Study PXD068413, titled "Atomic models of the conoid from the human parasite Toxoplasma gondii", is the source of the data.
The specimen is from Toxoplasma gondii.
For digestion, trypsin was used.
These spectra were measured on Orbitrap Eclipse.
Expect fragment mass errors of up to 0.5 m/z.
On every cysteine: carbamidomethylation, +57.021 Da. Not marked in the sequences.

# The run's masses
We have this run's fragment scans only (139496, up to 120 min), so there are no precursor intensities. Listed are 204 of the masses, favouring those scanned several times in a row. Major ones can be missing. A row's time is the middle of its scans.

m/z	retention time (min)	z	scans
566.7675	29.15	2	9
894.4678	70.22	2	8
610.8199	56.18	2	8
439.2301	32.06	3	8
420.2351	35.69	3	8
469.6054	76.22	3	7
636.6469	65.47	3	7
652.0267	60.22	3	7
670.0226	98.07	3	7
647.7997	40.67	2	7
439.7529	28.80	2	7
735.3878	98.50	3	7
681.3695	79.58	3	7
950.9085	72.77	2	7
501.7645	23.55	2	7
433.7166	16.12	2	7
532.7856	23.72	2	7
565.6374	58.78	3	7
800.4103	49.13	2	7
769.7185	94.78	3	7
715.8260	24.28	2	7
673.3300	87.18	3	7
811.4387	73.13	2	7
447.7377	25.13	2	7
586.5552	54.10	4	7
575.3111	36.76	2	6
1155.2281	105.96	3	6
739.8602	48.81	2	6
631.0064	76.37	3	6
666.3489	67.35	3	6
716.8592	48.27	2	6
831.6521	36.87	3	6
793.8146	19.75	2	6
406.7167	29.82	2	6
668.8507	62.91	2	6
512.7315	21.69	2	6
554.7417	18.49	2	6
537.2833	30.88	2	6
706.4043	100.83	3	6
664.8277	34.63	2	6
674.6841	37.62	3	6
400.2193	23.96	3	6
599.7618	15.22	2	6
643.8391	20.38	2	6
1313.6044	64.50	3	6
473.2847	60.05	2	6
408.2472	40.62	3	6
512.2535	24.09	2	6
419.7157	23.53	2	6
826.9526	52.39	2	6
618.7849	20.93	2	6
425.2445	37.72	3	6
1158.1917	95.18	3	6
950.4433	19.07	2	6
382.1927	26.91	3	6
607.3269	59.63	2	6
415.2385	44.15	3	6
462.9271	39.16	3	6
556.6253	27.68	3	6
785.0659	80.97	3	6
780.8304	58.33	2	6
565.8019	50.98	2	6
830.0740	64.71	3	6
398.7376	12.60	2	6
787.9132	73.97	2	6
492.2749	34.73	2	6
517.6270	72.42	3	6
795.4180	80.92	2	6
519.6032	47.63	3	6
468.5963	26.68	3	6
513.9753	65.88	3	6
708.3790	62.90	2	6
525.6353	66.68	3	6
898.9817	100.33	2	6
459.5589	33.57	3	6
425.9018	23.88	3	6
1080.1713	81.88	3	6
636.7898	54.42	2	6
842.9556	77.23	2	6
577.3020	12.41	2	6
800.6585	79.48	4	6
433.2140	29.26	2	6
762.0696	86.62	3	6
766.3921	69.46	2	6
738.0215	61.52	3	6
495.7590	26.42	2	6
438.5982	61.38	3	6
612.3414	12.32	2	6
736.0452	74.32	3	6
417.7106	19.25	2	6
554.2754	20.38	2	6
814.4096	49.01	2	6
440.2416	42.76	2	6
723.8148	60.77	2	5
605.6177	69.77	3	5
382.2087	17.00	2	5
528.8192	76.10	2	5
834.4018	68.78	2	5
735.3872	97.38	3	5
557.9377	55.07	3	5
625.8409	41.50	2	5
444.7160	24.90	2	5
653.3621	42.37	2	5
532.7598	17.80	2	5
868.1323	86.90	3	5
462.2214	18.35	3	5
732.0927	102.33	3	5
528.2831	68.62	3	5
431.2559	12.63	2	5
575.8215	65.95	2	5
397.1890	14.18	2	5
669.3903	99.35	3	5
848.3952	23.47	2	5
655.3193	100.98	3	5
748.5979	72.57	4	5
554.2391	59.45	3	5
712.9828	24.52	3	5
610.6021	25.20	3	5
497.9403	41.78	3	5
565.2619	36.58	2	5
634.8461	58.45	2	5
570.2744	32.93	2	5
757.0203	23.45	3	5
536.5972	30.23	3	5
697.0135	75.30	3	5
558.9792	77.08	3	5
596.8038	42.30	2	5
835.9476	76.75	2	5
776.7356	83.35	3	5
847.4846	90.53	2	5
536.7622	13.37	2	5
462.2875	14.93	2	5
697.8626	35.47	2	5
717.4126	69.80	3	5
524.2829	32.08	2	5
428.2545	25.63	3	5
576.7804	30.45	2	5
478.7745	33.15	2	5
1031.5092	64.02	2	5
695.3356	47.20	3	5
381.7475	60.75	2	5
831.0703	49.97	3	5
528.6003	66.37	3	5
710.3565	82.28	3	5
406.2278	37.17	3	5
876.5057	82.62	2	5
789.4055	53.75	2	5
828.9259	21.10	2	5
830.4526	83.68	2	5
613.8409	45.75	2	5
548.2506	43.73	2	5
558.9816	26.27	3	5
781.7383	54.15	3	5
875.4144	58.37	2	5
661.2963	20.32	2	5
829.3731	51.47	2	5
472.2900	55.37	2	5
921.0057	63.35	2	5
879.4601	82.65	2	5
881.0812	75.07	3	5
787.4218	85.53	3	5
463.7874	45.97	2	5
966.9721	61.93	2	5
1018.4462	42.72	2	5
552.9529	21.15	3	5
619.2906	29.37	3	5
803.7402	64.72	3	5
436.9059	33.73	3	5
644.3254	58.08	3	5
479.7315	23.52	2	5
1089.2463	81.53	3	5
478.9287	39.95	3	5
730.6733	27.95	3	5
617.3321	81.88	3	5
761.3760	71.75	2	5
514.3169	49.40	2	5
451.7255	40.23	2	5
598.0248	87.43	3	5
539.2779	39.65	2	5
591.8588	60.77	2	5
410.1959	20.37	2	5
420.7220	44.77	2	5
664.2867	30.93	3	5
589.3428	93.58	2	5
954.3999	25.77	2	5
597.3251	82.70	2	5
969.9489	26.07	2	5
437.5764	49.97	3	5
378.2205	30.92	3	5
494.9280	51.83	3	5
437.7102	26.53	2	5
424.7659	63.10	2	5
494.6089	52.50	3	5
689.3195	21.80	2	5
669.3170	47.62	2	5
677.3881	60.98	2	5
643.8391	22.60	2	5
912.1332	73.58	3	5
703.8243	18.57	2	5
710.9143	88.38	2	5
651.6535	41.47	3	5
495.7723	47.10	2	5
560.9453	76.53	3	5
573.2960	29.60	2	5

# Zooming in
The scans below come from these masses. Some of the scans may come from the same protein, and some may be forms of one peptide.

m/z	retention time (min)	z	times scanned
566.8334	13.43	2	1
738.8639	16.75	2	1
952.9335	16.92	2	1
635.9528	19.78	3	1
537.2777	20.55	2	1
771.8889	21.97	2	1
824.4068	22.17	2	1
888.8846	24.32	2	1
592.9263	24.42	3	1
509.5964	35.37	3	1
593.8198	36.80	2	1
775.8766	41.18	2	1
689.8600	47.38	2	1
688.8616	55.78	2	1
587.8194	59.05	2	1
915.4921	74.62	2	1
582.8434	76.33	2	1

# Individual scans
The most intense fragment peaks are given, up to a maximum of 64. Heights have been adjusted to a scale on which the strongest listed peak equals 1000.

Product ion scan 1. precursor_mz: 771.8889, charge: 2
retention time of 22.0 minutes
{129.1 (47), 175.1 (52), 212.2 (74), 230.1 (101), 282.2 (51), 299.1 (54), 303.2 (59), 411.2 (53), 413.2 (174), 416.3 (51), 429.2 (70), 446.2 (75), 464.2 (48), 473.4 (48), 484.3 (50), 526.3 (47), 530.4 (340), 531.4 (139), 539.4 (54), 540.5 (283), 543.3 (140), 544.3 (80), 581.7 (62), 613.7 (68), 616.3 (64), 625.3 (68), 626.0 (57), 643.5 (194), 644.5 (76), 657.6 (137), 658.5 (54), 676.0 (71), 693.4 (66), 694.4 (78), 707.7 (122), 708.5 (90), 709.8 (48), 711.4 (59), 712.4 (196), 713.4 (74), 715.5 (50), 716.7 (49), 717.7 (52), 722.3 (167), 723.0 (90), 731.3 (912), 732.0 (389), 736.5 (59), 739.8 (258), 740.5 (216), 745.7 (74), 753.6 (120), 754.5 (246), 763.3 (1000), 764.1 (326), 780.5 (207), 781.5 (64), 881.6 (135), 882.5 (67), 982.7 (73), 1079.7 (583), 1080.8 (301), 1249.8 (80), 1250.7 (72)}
Assignments:
175.1,y1
303.2,y3
416.3,y4
473.4,y5
530.4,y6
643.5,y7
780.5,y8
881.6,y9
982.7,y10
1079.7,y11
540.5,y11++
657.6,y13++
230.1,b2
464.2,b4
212.2,b2-H2O
446.2,b4-H2O
543.3,b5-H2O
763.3,precursor-H2O++
531.4,y6 isotope
781.5,y8 isotope
1080.8,y11 isotope
Best match: QTSM[+15.9949]PTTHIGGLAGR
How sure: almost certain, 99%
Protein: Transmembrane protein (TGRH88_041050, A0A7J6K096)

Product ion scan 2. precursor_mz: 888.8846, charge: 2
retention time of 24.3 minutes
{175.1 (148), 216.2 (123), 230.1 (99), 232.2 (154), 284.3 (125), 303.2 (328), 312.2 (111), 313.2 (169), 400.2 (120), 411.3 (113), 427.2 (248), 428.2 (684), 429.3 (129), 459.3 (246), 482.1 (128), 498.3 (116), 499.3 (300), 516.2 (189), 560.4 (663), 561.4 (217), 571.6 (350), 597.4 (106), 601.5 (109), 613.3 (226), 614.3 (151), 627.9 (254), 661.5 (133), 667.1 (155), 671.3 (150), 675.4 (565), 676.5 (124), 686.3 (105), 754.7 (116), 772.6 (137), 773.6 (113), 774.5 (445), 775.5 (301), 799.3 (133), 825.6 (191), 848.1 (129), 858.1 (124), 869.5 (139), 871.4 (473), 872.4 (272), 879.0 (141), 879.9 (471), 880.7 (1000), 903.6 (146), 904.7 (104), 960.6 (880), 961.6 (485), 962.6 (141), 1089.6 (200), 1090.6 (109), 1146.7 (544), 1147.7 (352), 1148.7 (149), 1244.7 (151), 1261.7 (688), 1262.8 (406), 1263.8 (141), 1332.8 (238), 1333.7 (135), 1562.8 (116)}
Assignments:
175.1,y1
232.2,y2
303.2,y3
459.3,y5
560.4,y6
675.4,y7
774.5,y8
903.6,y9
960.6,y10
1089.6,y11
1146.7,y12
1261.7,y13
1332.8,y14
667.1,y14++
216.2,b2
516.2,b5
1244.7,y13-NH3
312.2,b3-H2O
313.2,b3-NH3
427.2,b4-H2O
428.2,b4-NH3
498.3,b5-H2O
499.3,b5-NH3
613.3,b6-H2O
671.3,b7-NH3
799.3,b8-H2O
879.9,precursor-H2O++
429.3,b4-NH3 isotope
561.4,y6 isotope
676.5,y7 isotope
904.7,y9 isotope
961.6,y10 isotope
1090.6,y11 isotope
1147.7,y12 isotope
1262.8,y13 isotope
1333.7,y14 isotope
Best match: QSNDADGEGEVDTGVAGR
How sure: almost certain, 99%
Protein: Transmembrane protein (TGRH88_041050, A0A7J6K096)

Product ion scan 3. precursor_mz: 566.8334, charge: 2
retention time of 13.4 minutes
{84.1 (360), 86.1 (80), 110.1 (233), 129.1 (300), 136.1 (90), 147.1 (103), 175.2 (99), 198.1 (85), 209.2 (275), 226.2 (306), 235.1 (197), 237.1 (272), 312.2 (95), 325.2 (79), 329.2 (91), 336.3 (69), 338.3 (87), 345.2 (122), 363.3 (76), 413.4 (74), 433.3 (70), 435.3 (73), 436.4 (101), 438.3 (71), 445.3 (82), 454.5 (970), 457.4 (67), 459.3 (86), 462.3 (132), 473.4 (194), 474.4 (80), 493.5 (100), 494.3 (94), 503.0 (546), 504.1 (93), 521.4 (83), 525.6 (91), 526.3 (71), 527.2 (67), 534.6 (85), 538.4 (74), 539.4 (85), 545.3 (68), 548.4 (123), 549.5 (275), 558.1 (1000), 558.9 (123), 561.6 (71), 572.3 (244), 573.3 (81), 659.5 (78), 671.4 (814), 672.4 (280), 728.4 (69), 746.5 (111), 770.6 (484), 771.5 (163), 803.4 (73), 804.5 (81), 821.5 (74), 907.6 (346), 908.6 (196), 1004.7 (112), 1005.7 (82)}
Assignments:
175.2,y1
329.2,y3
473.4,y5
237.1,y5++
572.3,y6
671.4,y7
336.3,y7++
770.6,y8
907.6,y9
454.5,y9++
1004.7,y10
503.0,y10++
226.2,b2
363.3,b3
462.3,b4
561.6,b5
804.5,b8
312.2,y3-NH3
209.2,b2-NH3
345.2,b3-H2O
445.3,b4-NH3
198.1,a2
558.1,precursor-H2O++
110.1,imm H
474.4,y5 isotope
573.3,y6 isotope
672.4,y7 isotope
771.5,y8 isotope
908.6,y9 isotope
1005.7,y10 isotope
Best match: KPHVVVGSPGR
How sure: almost certain, 99%
Protein: DEAD/DEAH box helicase family protein (TGME49_279330, A0A125YT38)

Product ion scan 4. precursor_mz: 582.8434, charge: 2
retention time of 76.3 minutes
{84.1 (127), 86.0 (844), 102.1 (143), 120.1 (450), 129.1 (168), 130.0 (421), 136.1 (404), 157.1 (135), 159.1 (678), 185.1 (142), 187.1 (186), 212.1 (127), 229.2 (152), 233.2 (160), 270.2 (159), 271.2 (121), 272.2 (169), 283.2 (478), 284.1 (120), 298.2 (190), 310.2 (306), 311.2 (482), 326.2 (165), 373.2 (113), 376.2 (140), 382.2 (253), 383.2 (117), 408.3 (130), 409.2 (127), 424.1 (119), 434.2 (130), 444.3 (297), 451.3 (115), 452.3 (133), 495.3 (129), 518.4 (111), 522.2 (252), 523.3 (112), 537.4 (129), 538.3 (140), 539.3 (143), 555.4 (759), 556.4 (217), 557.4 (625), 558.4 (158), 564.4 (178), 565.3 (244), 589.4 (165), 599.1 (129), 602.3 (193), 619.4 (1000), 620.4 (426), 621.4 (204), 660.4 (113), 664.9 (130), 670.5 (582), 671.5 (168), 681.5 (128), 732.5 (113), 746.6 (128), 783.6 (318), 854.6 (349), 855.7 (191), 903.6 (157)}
Assignments:
373.2,y3
444.3,y4
557.4,y5
670.5,y6
783.6,y7
854.6,y8
311.2,b2
382.2,b3
495.3,b4
539.3,y5-H2O
283.2,a2
86.0,imm L/I
136.1,imm Y
558.4,y5 isotope
671.5,y6 isotope
855.7,y8 isotope
Best match: FYALILAPTR
How sure: almost certain, 99%
Protein: DEAD/DEAH box helicase family protein (TGME49_279330, A0A125YT38)

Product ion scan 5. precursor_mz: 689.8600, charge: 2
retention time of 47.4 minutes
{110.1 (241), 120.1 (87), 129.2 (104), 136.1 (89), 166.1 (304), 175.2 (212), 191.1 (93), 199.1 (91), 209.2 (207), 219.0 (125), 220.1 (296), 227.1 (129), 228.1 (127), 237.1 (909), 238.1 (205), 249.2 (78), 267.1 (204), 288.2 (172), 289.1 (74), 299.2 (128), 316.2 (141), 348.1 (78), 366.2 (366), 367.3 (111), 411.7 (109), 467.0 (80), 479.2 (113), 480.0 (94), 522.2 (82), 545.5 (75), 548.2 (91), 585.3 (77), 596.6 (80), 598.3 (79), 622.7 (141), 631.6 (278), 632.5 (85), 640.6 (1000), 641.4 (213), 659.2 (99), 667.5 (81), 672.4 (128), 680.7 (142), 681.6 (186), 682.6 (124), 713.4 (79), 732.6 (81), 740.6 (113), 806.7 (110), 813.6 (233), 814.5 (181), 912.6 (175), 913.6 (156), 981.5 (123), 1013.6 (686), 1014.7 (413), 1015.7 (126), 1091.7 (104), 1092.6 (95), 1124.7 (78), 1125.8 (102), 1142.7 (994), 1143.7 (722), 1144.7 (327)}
Assignments:
175.2,y1
598.3,y4
813.6,y6
912.6,y7
1013.6,y8
1142.7,y9
640.6,y10++
237.1,b2
366.2,b3
667.5,b6
1124.7,y9-H2O
348.1,b3-H2O
209.2,a2
110.1,imm H
120.1,imm F
136.1,imm Y
367.3,b3 isotope
1014.7,y8 isotope
1143.7,y9 isotope
Best match: VHETVTNFLYR
How sure: almost certain, 99%
Protein: Transmembrane protein (TGRH88_041050, A0A7J6K096)

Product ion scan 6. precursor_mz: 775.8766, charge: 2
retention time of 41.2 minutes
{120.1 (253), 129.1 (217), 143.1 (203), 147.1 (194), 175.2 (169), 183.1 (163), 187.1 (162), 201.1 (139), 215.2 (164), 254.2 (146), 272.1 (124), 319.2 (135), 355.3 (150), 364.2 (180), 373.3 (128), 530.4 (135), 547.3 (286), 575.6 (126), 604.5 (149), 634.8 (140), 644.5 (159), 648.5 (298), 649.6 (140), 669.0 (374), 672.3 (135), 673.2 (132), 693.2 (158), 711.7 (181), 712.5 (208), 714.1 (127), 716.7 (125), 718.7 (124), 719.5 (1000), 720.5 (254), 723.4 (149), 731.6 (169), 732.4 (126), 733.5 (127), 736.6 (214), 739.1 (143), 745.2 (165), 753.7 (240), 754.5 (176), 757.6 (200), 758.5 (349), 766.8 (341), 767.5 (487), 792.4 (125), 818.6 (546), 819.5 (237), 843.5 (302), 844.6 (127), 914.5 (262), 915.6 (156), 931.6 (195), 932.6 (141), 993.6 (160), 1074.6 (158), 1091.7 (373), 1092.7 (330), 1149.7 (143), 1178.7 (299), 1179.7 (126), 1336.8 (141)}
Assignments:
175.2,y1
319.2,y3
547.3,y5
648.5,y6
719.5,y7
818.6,y8
931.6,y9
1091.7,y10
1178.7,y11
143.1,b2
272.1,b3
373.3,b4
733.5,b7
530.4,y5-NH3
1074.6,y10-NH3
254.2,b3-H2O
355.3,b4-H2O
766.8,precursor-H2O++
649.6,y6 isotope
720.5,y7 isotope
819.5,y8 isotope
932.6,y9 isotope
1179.7,y11 isotope
Best match: AAETSCLVATEVGSR
How sure: almost certain, 99%
Protein: DEAD/DEAH box helicase family protein (TGME49_279330, A0A125YT38)

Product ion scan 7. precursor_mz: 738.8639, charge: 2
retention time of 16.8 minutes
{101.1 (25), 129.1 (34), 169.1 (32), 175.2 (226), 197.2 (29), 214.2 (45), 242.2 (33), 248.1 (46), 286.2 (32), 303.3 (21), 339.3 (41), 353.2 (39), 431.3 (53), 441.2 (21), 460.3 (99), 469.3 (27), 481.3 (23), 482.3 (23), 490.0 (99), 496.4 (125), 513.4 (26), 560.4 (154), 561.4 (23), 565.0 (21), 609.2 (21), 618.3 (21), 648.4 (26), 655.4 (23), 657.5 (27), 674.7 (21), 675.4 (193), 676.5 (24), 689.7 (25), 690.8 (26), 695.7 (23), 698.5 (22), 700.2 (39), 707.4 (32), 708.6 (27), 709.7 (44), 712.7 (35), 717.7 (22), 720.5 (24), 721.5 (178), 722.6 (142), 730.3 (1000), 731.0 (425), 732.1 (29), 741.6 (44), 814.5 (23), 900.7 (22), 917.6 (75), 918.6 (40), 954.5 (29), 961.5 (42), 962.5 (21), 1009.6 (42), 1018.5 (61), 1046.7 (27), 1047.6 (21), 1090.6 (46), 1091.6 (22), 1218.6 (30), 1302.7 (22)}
Assignments:
175.2,y1
303.3,y2
431.3,y3
560.4,y4
675.4,y5
490.0,y7++
242.2,b2
917.6,b7
1046.7,b8
1302.7,b10
286.2,y2-NH3
657.5,y5-H2O
814.5,y6-NH3
961.5,y7-NH3
1090.6,y8-NH3
1218.6,y9-NH3
353.2,b3-NH3
481.3,b4-H2O
101.1,a1
214.2,a2
1018.5,a8
730.3,precursor-H2O++
561.4,y4 isotope
676.5,y5 isotope
918.6,b7 isotope
962.5,y7-NH3 isotope
1047.6,b8 isotope
1091.6,y8-NH3 isotope
Best match: QLQEFRDEQQR
How sure: almost certain, 99%
Protein: Transmembrane protein (TGRH88_041050, A0A7J6K096)

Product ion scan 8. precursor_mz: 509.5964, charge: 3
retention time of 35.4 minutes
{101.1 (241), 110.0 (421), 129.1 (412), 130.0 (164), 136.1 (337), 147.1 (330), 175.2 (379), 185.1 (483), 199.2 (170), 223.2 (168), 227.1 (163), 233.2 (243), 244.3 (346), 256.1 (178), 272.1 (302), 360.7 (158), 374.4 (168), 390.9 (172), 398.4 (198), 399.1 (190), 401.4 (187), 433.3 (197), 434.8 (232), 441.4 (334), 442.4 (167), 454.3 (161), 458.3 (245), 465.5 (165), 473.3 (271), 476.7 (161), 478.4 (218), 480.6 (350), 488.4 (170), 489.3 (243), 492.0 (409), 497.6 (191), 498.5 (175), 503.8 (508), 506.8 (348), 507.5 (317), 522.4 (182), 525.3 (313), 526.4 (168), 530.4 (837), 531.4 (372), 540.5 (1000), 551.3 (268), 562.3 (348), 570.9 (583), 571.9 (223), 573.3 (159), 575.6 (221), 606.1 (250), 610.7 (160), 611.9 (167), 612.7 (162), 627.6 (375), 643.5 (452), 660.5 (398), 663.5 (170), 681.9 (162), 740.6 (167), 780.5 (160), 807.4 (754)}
Compared with scan 1, this peptide measures about 16.00 Da lighter. Shared peaks include that scan's y1, y5, y6, y7, y8 and y11++.
Assignments:
175.2,y1
473.3,y5
530.4,y6
643.5,y7
780.5,y8
390.9,y8++
441.4,y9++
492.0,y10++
540.5,y11++
606.1,y12++
374.4,b7++
101.1,a1
398.4,y4-H2O or y12-H2O+++
503.8,precursor-H2O+++
110.0,imm H
531.4,y6 isotope
Best match: QTSMPTTHIGGLAGR
How sure: almost certain, 99%
Protein: Transmembrane protein (TGRH88_041050, A0A7J6K096)

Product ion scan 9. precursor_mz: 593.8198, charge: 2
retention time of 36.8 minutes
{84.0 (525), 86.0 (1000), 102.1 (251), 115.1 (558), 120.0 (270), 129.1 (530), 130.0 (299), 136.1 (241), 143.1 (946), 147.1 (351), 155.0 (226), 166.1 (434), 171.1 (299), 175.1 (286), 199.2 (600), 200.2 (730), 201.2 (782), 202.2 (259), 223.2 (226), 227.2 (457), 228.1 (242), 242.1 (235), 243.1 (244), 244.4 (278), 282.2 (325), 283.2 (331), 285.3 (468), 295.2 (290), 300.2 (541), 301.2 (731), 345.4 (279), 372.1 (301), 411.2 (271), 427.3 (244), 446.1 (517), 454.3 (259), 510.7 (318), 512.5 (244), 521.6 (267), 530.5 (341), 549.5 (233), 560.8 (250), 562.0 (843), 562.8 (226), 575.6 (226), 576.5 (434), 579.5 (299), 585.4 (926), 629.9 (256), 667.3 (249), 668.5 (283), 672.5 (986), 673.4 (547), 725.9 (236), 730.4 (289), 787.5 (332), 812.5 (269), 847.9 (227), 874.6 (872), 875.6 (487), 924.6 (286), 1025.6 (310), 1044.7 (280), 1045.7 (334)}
Assignments:
147.1,y1
345.4,y3
446.1,y4
575.6,y5
672.5,y6
787.5,y7
874.6,y8
1044.7,y10
143.1,b2
200.2,b3
129.1,y1-H2O
295.2,b4-H2O
115.1,a2
86.0,imm L/I
673.4,y6 isotope
875.6,y8 isotope
Best match: AAGLSDPETVVK
How sure: almost certain, 99%
Protein: DEAD/DEAH box helicase family protein (TGME49_279330, A0A125YT38)

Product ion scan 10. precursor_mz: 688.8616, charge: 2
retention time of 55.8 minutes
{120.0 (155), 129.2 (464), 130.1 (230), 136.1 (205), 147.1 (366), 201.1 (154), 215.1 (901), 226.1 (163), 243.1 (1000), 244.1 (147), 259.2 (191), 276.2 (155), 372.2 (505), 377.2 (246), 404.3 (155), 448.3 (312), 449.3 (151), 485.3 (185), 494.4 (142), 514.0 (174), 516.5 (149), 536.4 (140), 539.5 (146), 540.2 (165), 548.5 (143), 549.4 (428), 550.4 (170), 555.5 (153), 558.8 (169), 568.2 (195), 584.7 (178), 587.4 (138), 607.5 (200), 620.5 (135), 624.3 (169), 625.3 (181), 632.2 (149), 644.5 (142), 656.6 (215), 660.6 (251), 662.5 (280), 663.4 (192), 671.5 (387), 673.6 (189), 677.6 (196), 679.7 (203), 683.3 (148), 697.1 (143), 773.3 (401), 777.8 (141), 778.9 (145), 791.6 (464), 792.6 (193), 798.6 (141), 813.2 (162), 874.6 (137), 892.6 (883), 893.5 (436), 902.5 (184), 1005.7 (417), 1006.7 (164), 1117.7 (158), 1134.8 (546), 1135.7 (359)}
Assignments:
147.1,y1
276.2,y2
377.2,y3
448.3,y4
549.4,y5
662.5,y6
791.6,y7
892.6,y8
1005.7,y9
1134.8,y10
243.1,b2
372.2,b3
485.3,b4
129.2,y1-H2O
259.2,y2-NH3
644.5,y6-H2O
215.1,a2
550.4,y5 isotope
792.6,y7 isotope
893.5,y8 isotope
1006.7,y9 isotope
1135.7,y10 isotope
Best match: LEELTELTATEK
How sure: almost certain, 99%
Protein: DEAD/DEAH box helicase family protein (TGME49_279330, A0A125YT38)

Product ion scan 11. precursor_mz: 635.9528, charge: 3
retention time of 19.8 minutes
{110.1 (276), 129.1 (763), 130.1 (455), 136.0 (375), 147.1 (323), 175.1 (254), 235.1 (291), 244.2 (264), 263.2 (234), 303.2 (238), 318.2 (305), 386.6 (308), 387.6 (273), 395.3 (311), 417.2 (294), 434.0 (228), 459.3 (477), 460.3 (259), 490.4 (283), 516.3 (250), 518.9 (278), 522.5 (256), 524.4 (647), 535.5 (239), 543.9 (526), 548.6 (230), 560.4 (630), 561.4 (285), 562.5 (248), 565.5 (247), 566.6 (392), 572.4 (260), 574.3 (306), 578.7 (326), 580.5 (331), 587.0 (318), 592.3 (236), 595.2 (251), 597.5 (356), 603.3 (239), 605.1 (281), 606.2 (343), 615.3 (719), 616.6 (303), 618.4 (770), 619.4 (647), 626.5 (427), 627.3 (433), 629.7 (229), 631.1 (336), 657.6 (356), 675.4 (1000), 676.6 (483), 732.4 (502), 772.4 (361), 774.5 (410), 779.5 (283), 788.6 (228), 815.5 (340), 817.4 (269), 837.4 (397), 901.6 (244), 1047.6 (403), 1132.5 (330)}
Against scan 2, the neutral mass is about 129.08 Da heavier. The peaks in common include scan 2's y1, y3, y6, y7 and y8.
Assignments:
175.1,y1
303.2,y3
560.4,y6
675.4,y7
774.5,y8
574.3,b5
817.4,b8
1132.5,b11
566.6,b11++
616.6,b12++
627.3,b6-H2O
459.3,b4 or y5
561.4,y6 isotope
676.6,y7 isotope
Best match: KQSN[+0.9840]DADGEGEVDTGVAGR
How sure: more likely than not, 70%
Lower-ranked matches: KQ[+0.9840]SNDADGEGEVDTGVAGR (less likely, 20%)
The peaks do not settle the modification site.
Protein: Transmembrane protein (TGRH88_041050, A0A7J6K096)

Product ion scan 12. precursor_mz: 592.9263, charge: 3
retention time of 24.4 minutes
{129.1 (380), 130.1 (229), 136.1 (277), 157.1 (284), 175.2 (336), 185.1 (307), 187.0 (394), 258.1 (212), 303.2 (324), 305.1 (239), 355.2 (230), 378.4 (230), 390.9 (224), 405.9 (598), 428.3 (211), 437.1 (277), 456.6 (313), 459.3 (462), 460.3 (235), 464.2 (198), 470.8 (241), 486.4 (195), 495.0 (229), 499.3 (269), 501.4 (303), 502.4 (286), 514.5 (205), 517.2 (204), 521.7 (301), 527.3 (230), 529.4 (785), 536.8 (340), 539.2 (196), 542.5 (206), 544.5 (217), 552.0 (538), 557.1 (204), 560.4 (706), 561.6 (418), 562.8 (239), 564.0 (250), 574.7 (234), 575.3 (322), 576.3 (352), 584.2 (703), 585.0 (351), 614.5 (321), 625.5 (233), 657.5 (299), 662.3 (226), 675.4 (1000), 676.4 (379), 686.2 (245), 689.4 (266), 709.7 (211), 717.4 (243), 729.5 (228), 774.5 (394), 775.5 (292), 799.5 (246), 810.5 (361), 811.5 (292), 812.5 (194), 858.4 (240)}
Same neutral mass as scan 2, at another charge and at about the same time. Shared peaks include scan 2's y1, y3, y5, y6, y7 and y8.
Assignments:
175.2,y1
303.2,y3
459.3,y5
560.4,y6
675.4,y7
774.5,y8
552.0,b11++
157.1,y1-H2O
428.3,b4-NH3
499.3,b5-NH3
676.4,y7 isotope
Best match: QSNDADGEGEVDTGVAGR
How sure: highly likely, 90%
Protein: Transmembrane protein (TGRH88_041050, A0A7J6K096)

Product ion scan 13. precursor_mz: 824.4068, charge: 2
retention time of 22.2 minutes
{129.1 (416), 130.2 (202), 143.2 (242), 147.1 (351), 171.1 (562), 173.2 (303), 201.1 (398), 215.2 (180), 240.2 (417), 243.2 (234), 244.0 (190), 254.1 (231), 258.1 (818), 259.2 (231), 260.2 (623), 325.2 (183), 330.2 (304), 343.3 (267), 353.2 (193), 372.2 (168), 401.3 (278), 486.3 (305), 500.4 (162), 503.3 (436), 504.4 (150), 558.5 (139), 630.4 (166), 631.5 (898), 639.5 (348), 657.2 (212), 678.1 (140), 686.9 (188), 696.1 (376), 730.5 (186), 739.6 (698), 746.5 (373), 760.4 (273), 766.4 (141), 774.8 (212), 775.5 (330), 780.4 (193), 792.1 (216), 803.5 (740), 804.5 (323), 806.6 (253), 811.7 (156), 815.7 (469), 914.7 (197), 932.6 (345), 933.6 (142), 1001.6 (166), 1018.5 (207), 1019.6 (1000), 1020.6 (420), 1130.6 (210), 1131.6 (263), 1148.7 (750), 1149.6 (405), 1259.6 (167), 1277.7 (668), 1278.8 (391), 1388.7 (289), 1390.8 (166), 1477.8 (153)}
Assignments: none
Best match: unidentified

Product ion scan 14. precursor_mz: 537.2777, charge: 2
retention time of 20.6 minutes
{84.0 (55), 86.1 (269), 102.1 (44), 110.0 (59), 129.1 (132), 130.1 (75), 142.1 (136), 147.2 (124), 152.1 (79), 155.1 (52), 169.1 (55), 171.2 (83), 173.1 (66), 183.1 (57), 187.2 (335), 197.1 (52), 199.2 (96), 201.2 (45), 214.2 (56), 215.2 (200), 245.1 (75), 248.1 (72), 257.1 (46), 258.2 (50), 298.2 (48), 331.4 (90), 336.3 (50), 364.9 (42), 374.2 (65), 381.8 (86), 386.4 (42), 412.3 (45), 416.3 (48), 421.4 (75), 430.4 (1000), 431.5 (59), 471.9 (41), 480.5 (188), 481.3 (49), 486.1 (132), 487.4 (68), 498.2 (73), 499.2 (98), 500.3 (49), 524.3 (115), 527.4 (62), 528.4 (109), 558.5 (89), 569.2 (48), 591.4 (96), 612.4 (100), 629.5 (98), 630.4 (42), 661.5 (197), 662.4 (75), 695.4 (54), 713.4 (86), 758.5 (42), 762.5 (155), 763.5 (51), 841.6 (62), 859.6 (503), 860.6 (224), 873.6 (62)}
Assignments:
147.2,y1
374.2,y3
487.4,y4
558.5,y5
629.5,y6
758.5,y7
873.6,y8
201.2,b2
129.1,y1-H2O
257.1,y2-H2O
258.2,y2-NH3
612.4,y6-NH3
183.1,b2-H2O
298.2,b3-H2O
498.2,b5-H2O
569.2,b6-H2O
102.1,a1
173.1,a2
528.4,precursor-H2O++
86.1,imm L/I
630.4,y6 isotope
Best match: EADEAALVQK
How sure: almost certain, 99%
Protein: DEAD/DEAH box helicase family protein (TGME49_279330, A0A125YT38)

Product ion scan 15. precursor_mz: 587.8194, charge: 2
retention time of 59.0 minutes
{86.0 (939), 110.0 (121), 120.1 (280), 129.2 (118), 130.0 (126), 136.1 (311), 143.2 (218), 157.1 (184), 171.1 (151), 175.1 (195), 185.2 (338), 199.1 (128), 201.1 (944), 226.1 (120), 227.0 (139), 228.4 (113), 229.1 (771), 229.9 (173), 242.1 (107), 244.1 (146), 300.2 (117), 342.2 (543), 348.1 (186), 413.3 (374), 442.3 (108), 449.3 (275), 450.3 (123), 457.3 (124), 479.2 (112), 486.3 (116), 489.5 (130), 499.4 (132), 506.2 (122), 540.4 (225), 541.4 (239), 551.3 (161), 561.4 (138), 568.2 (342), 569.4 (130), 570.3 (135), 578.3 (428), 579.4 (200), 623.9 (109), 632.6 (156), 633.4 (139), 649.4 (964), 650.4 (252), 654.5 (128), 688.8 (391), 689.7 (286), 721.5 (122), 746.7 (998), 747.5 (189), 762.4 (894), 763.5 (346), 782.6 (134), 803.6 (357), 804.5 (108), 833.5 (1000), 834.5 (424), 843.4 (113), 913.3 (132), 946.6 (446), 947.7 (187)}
Assignments:
348.1,y4
449.3,y5
578.3,y6
649.4,y7
762.4,y8
833.5,y9
946.6,y10
229.1,b2
342.2,b3
413.3,b4
129.2,y1-H2O
201.1,a2
86.0,imm L/I
650.4,y7 isotope
763.5,y8 isotope
834.5,y9 isotope
947.7,y10 isotope
Best match: DIIALAETGSGK
How sure: almost certain, 99%
Protein: DEAD/DEAH box helicase family protein (TGME49_279330, A0A125YT38)

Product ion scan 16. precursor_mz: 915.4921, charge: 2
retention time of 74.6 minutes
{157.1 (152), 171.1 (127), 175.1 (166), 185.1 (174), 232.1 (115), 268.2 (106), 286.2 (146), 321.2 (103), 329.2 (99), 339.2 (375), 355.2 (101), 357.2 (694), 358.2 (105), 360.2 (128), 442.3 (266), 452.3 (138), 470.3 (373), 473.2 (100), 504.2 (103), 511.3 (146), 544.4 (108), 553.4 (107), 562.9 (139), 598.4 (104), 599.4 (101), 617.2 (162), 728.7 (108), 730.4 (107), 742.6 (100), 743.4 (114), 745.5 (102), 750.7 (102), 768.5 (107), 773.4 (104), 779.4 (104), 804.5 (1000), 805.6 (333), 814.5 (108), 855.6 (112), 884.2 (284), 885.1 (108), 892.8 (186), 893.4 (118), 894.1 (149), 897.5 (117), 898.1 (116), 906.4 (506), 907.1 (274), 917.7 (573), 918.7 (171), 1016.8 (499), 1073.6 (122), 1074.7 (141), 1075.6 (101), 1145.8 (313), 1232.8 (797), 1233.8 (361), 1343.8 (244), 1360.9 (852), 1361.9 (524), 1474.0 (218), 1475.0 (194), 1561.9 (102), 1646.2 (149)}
Assignments:
175.1,y1
232.1,y2
360.2,y3
473.2,y4
544.4,y5
804.5,y7
917.7,y8
1016.8,y9
1145.8,y10
1232.8,y11
617.2,y11++
1360.9,y12
1474.0,y13
773.4,y14++
1646.2,y15
185.1,b2
286.2,b3
357.2,b4
470.3,b5
598.4,b6
814.5,b8
1343.8,y12-NH3
268.2,b3-H2O
339.2,b4-H2O
452.3,b5-H2O
329.2,a4
442.3,a5
157.1,a2 or y1-H2O
906.4,precursor-H2O++
358.2,b4 isotope
805.6,y7 isotope
918.7,y8 isotope
1233.8,y11 isotope
1361.9,y12 isotope
1475.0,y13 isotope
Best match: SPTAIQSEVLPYALQGR
How sure: almost certain, 99%
Protein: DEAD/DEAH box helicase family protein (TGME49_279330, A0A125YT38)

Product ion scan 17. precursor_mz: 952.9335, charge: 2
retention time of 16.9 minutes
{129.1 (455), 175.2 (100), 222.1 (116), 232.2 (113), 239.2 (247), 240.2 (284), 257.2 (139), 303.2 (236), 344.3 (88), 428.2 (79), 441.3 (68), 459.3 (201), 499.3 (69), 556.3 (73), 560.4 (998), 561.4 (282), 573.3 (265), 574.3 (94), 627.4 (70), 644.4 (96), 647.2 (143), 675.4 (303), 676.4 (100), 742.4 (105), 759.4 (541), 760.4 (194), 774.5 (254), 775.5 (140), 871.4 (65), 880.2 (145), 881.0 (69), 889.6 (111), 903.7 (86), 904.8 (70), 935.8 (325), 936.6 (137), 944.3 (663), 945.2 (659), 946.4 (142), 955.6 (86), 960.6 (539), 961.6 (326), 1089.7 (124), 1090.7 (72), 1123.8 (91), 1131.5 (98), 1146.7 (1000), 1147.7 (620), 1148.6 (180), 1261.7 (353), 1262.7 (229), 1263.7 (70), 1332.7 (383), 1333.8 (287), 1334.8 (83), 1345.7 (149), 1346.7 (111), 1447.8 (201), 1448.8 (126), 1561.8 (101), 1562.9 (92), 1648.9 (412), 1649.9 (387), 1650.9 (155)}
Against scan 12, this peptide measures about 128.10 Da heavier. Shared peaks include scan 12's y1, y3, y5, y6, y7 and y8.
Assignments:
175.2,y1
232.2,y2
303.2,y3
459.3,y5
560.4,y6
675.4,y7
774.5,y8
903.7,y9
960.6,y10
1089.7,y11
1146.7,y12
1261.7,y13
1332.7,y14
1447.8,y15
1561.8,y16
1648.9,y17
257.2,b2
344.3,b3
573.3,b5
644.4,b6
759.4,b7
1131.5,b11
1345.7,b13
880.2,y18-H2O++
239.2,b2-H2O
240.2,b2-NH3
441.3,b4-NH3
556.3,b5-NH3
627.4,b6-NH3
742.4,b7-NH3
944.3,precursor-H2O++
561.4,y6 isotope
574.3,b5 isotope
676.4,y7 isotope
760.4,b7 isotope
775.5,y8 isotope
961.6,y10 isotope
1090.7,y11 isotope
1147.7,y12 isotope
1262.7,y13 isotope
1333.8,y14 isotope
1346.7,b13 isotope
1448.8,y15 isotope
1562.9,y16 isotope
1649.9,y17 isotope
Best match: KQSNDADGEGEVDTGVAGR
How sure: almost certain, 99%
Protein: Transmembrane protein (TGRH88_041050, A0A7J6K096)

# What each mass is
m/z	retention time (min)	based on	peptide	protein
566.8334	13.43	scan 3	KPHVVVGSPGR	DEAD/DEAH box helicase family protein (A0A125YT38)
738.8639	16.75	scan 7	QLQEFRDEQQR	Transmembrane protein (A0A7J6K096)
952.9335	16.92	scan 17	KQSNDADGEGEVDTGVAGR	Transmembrane protein (A0A7J6K096)
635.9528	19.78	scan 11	KQSN[+0.9840]DADGEGEVDTGVAGR (site uncertain)	Transmembrane protein (A0A7J6K096)
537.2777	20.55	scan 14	EADEAALVQK	DEAD/DEAH box helicase family protein (A0A125YT38)
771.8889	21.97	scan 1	QTSM[+15.9949]PTTHIGGLAGR	Transmembrane protein (A0A7J6K096)
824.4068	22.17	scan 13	not assigned	-
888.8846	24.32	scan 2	QSNDADGEGEVDTGVAGR	Transmembrane protein (A0A7J6K096)
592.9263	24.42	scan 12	QSNDADGEGEVDTGVAGR	Transmembrane protein (A0A7J6K096)
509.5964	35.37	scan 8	QTSMPTTHIGGLAGR	Transmembrane protein (A0A7J6K096)
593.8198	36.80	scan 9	AAGLSDPETVVK	DEAD/DEAH box helicase family protein (A0A125YT38)
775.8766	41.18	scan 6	AAETSCLVATEVGSR	DEAD/DEAH box helicase family protein (A0A125YT38)
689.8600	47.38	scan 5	VHETVTNFLYR	Transmembrane protein (A0A7J6K096)
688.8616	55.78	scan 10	LEELTELTATEK	DEAD/DEAH box helicase family protein (A0A125YT38)
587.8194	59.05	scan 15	DIIALAETGSGK	DEAD/DEAH box helicase family protein (A0A125YT38)
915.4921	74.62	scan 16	SPTAIQSEVLPYALQGR	DEAD/DEAH box helicase family protein (A0A125YT38)
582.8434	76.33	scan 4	FYALILAPTR	DEAD/DEAH box helicase family protein (A0A125YT38)

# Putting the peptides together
- Scans 1, 2, 5, 7, 8, 11, 12 and 17: 5 peptides of Transmembrane protein (TGRH88_041050, A0A7J6K096). These scans cover residues 70-103, 176-186 and 194-204 of its 218 residues.
- Scans 3, 4, 6, 9, 10, 14, 15 and 16: 8 peptides of DEAD/DEAH box helicase family protein (TGME49_279330, A0A125YT38). These scans cover residues 11-22, 73-101, 120-129, 169-179, 340-354, 415-426 and 447-456 of its 479 residues.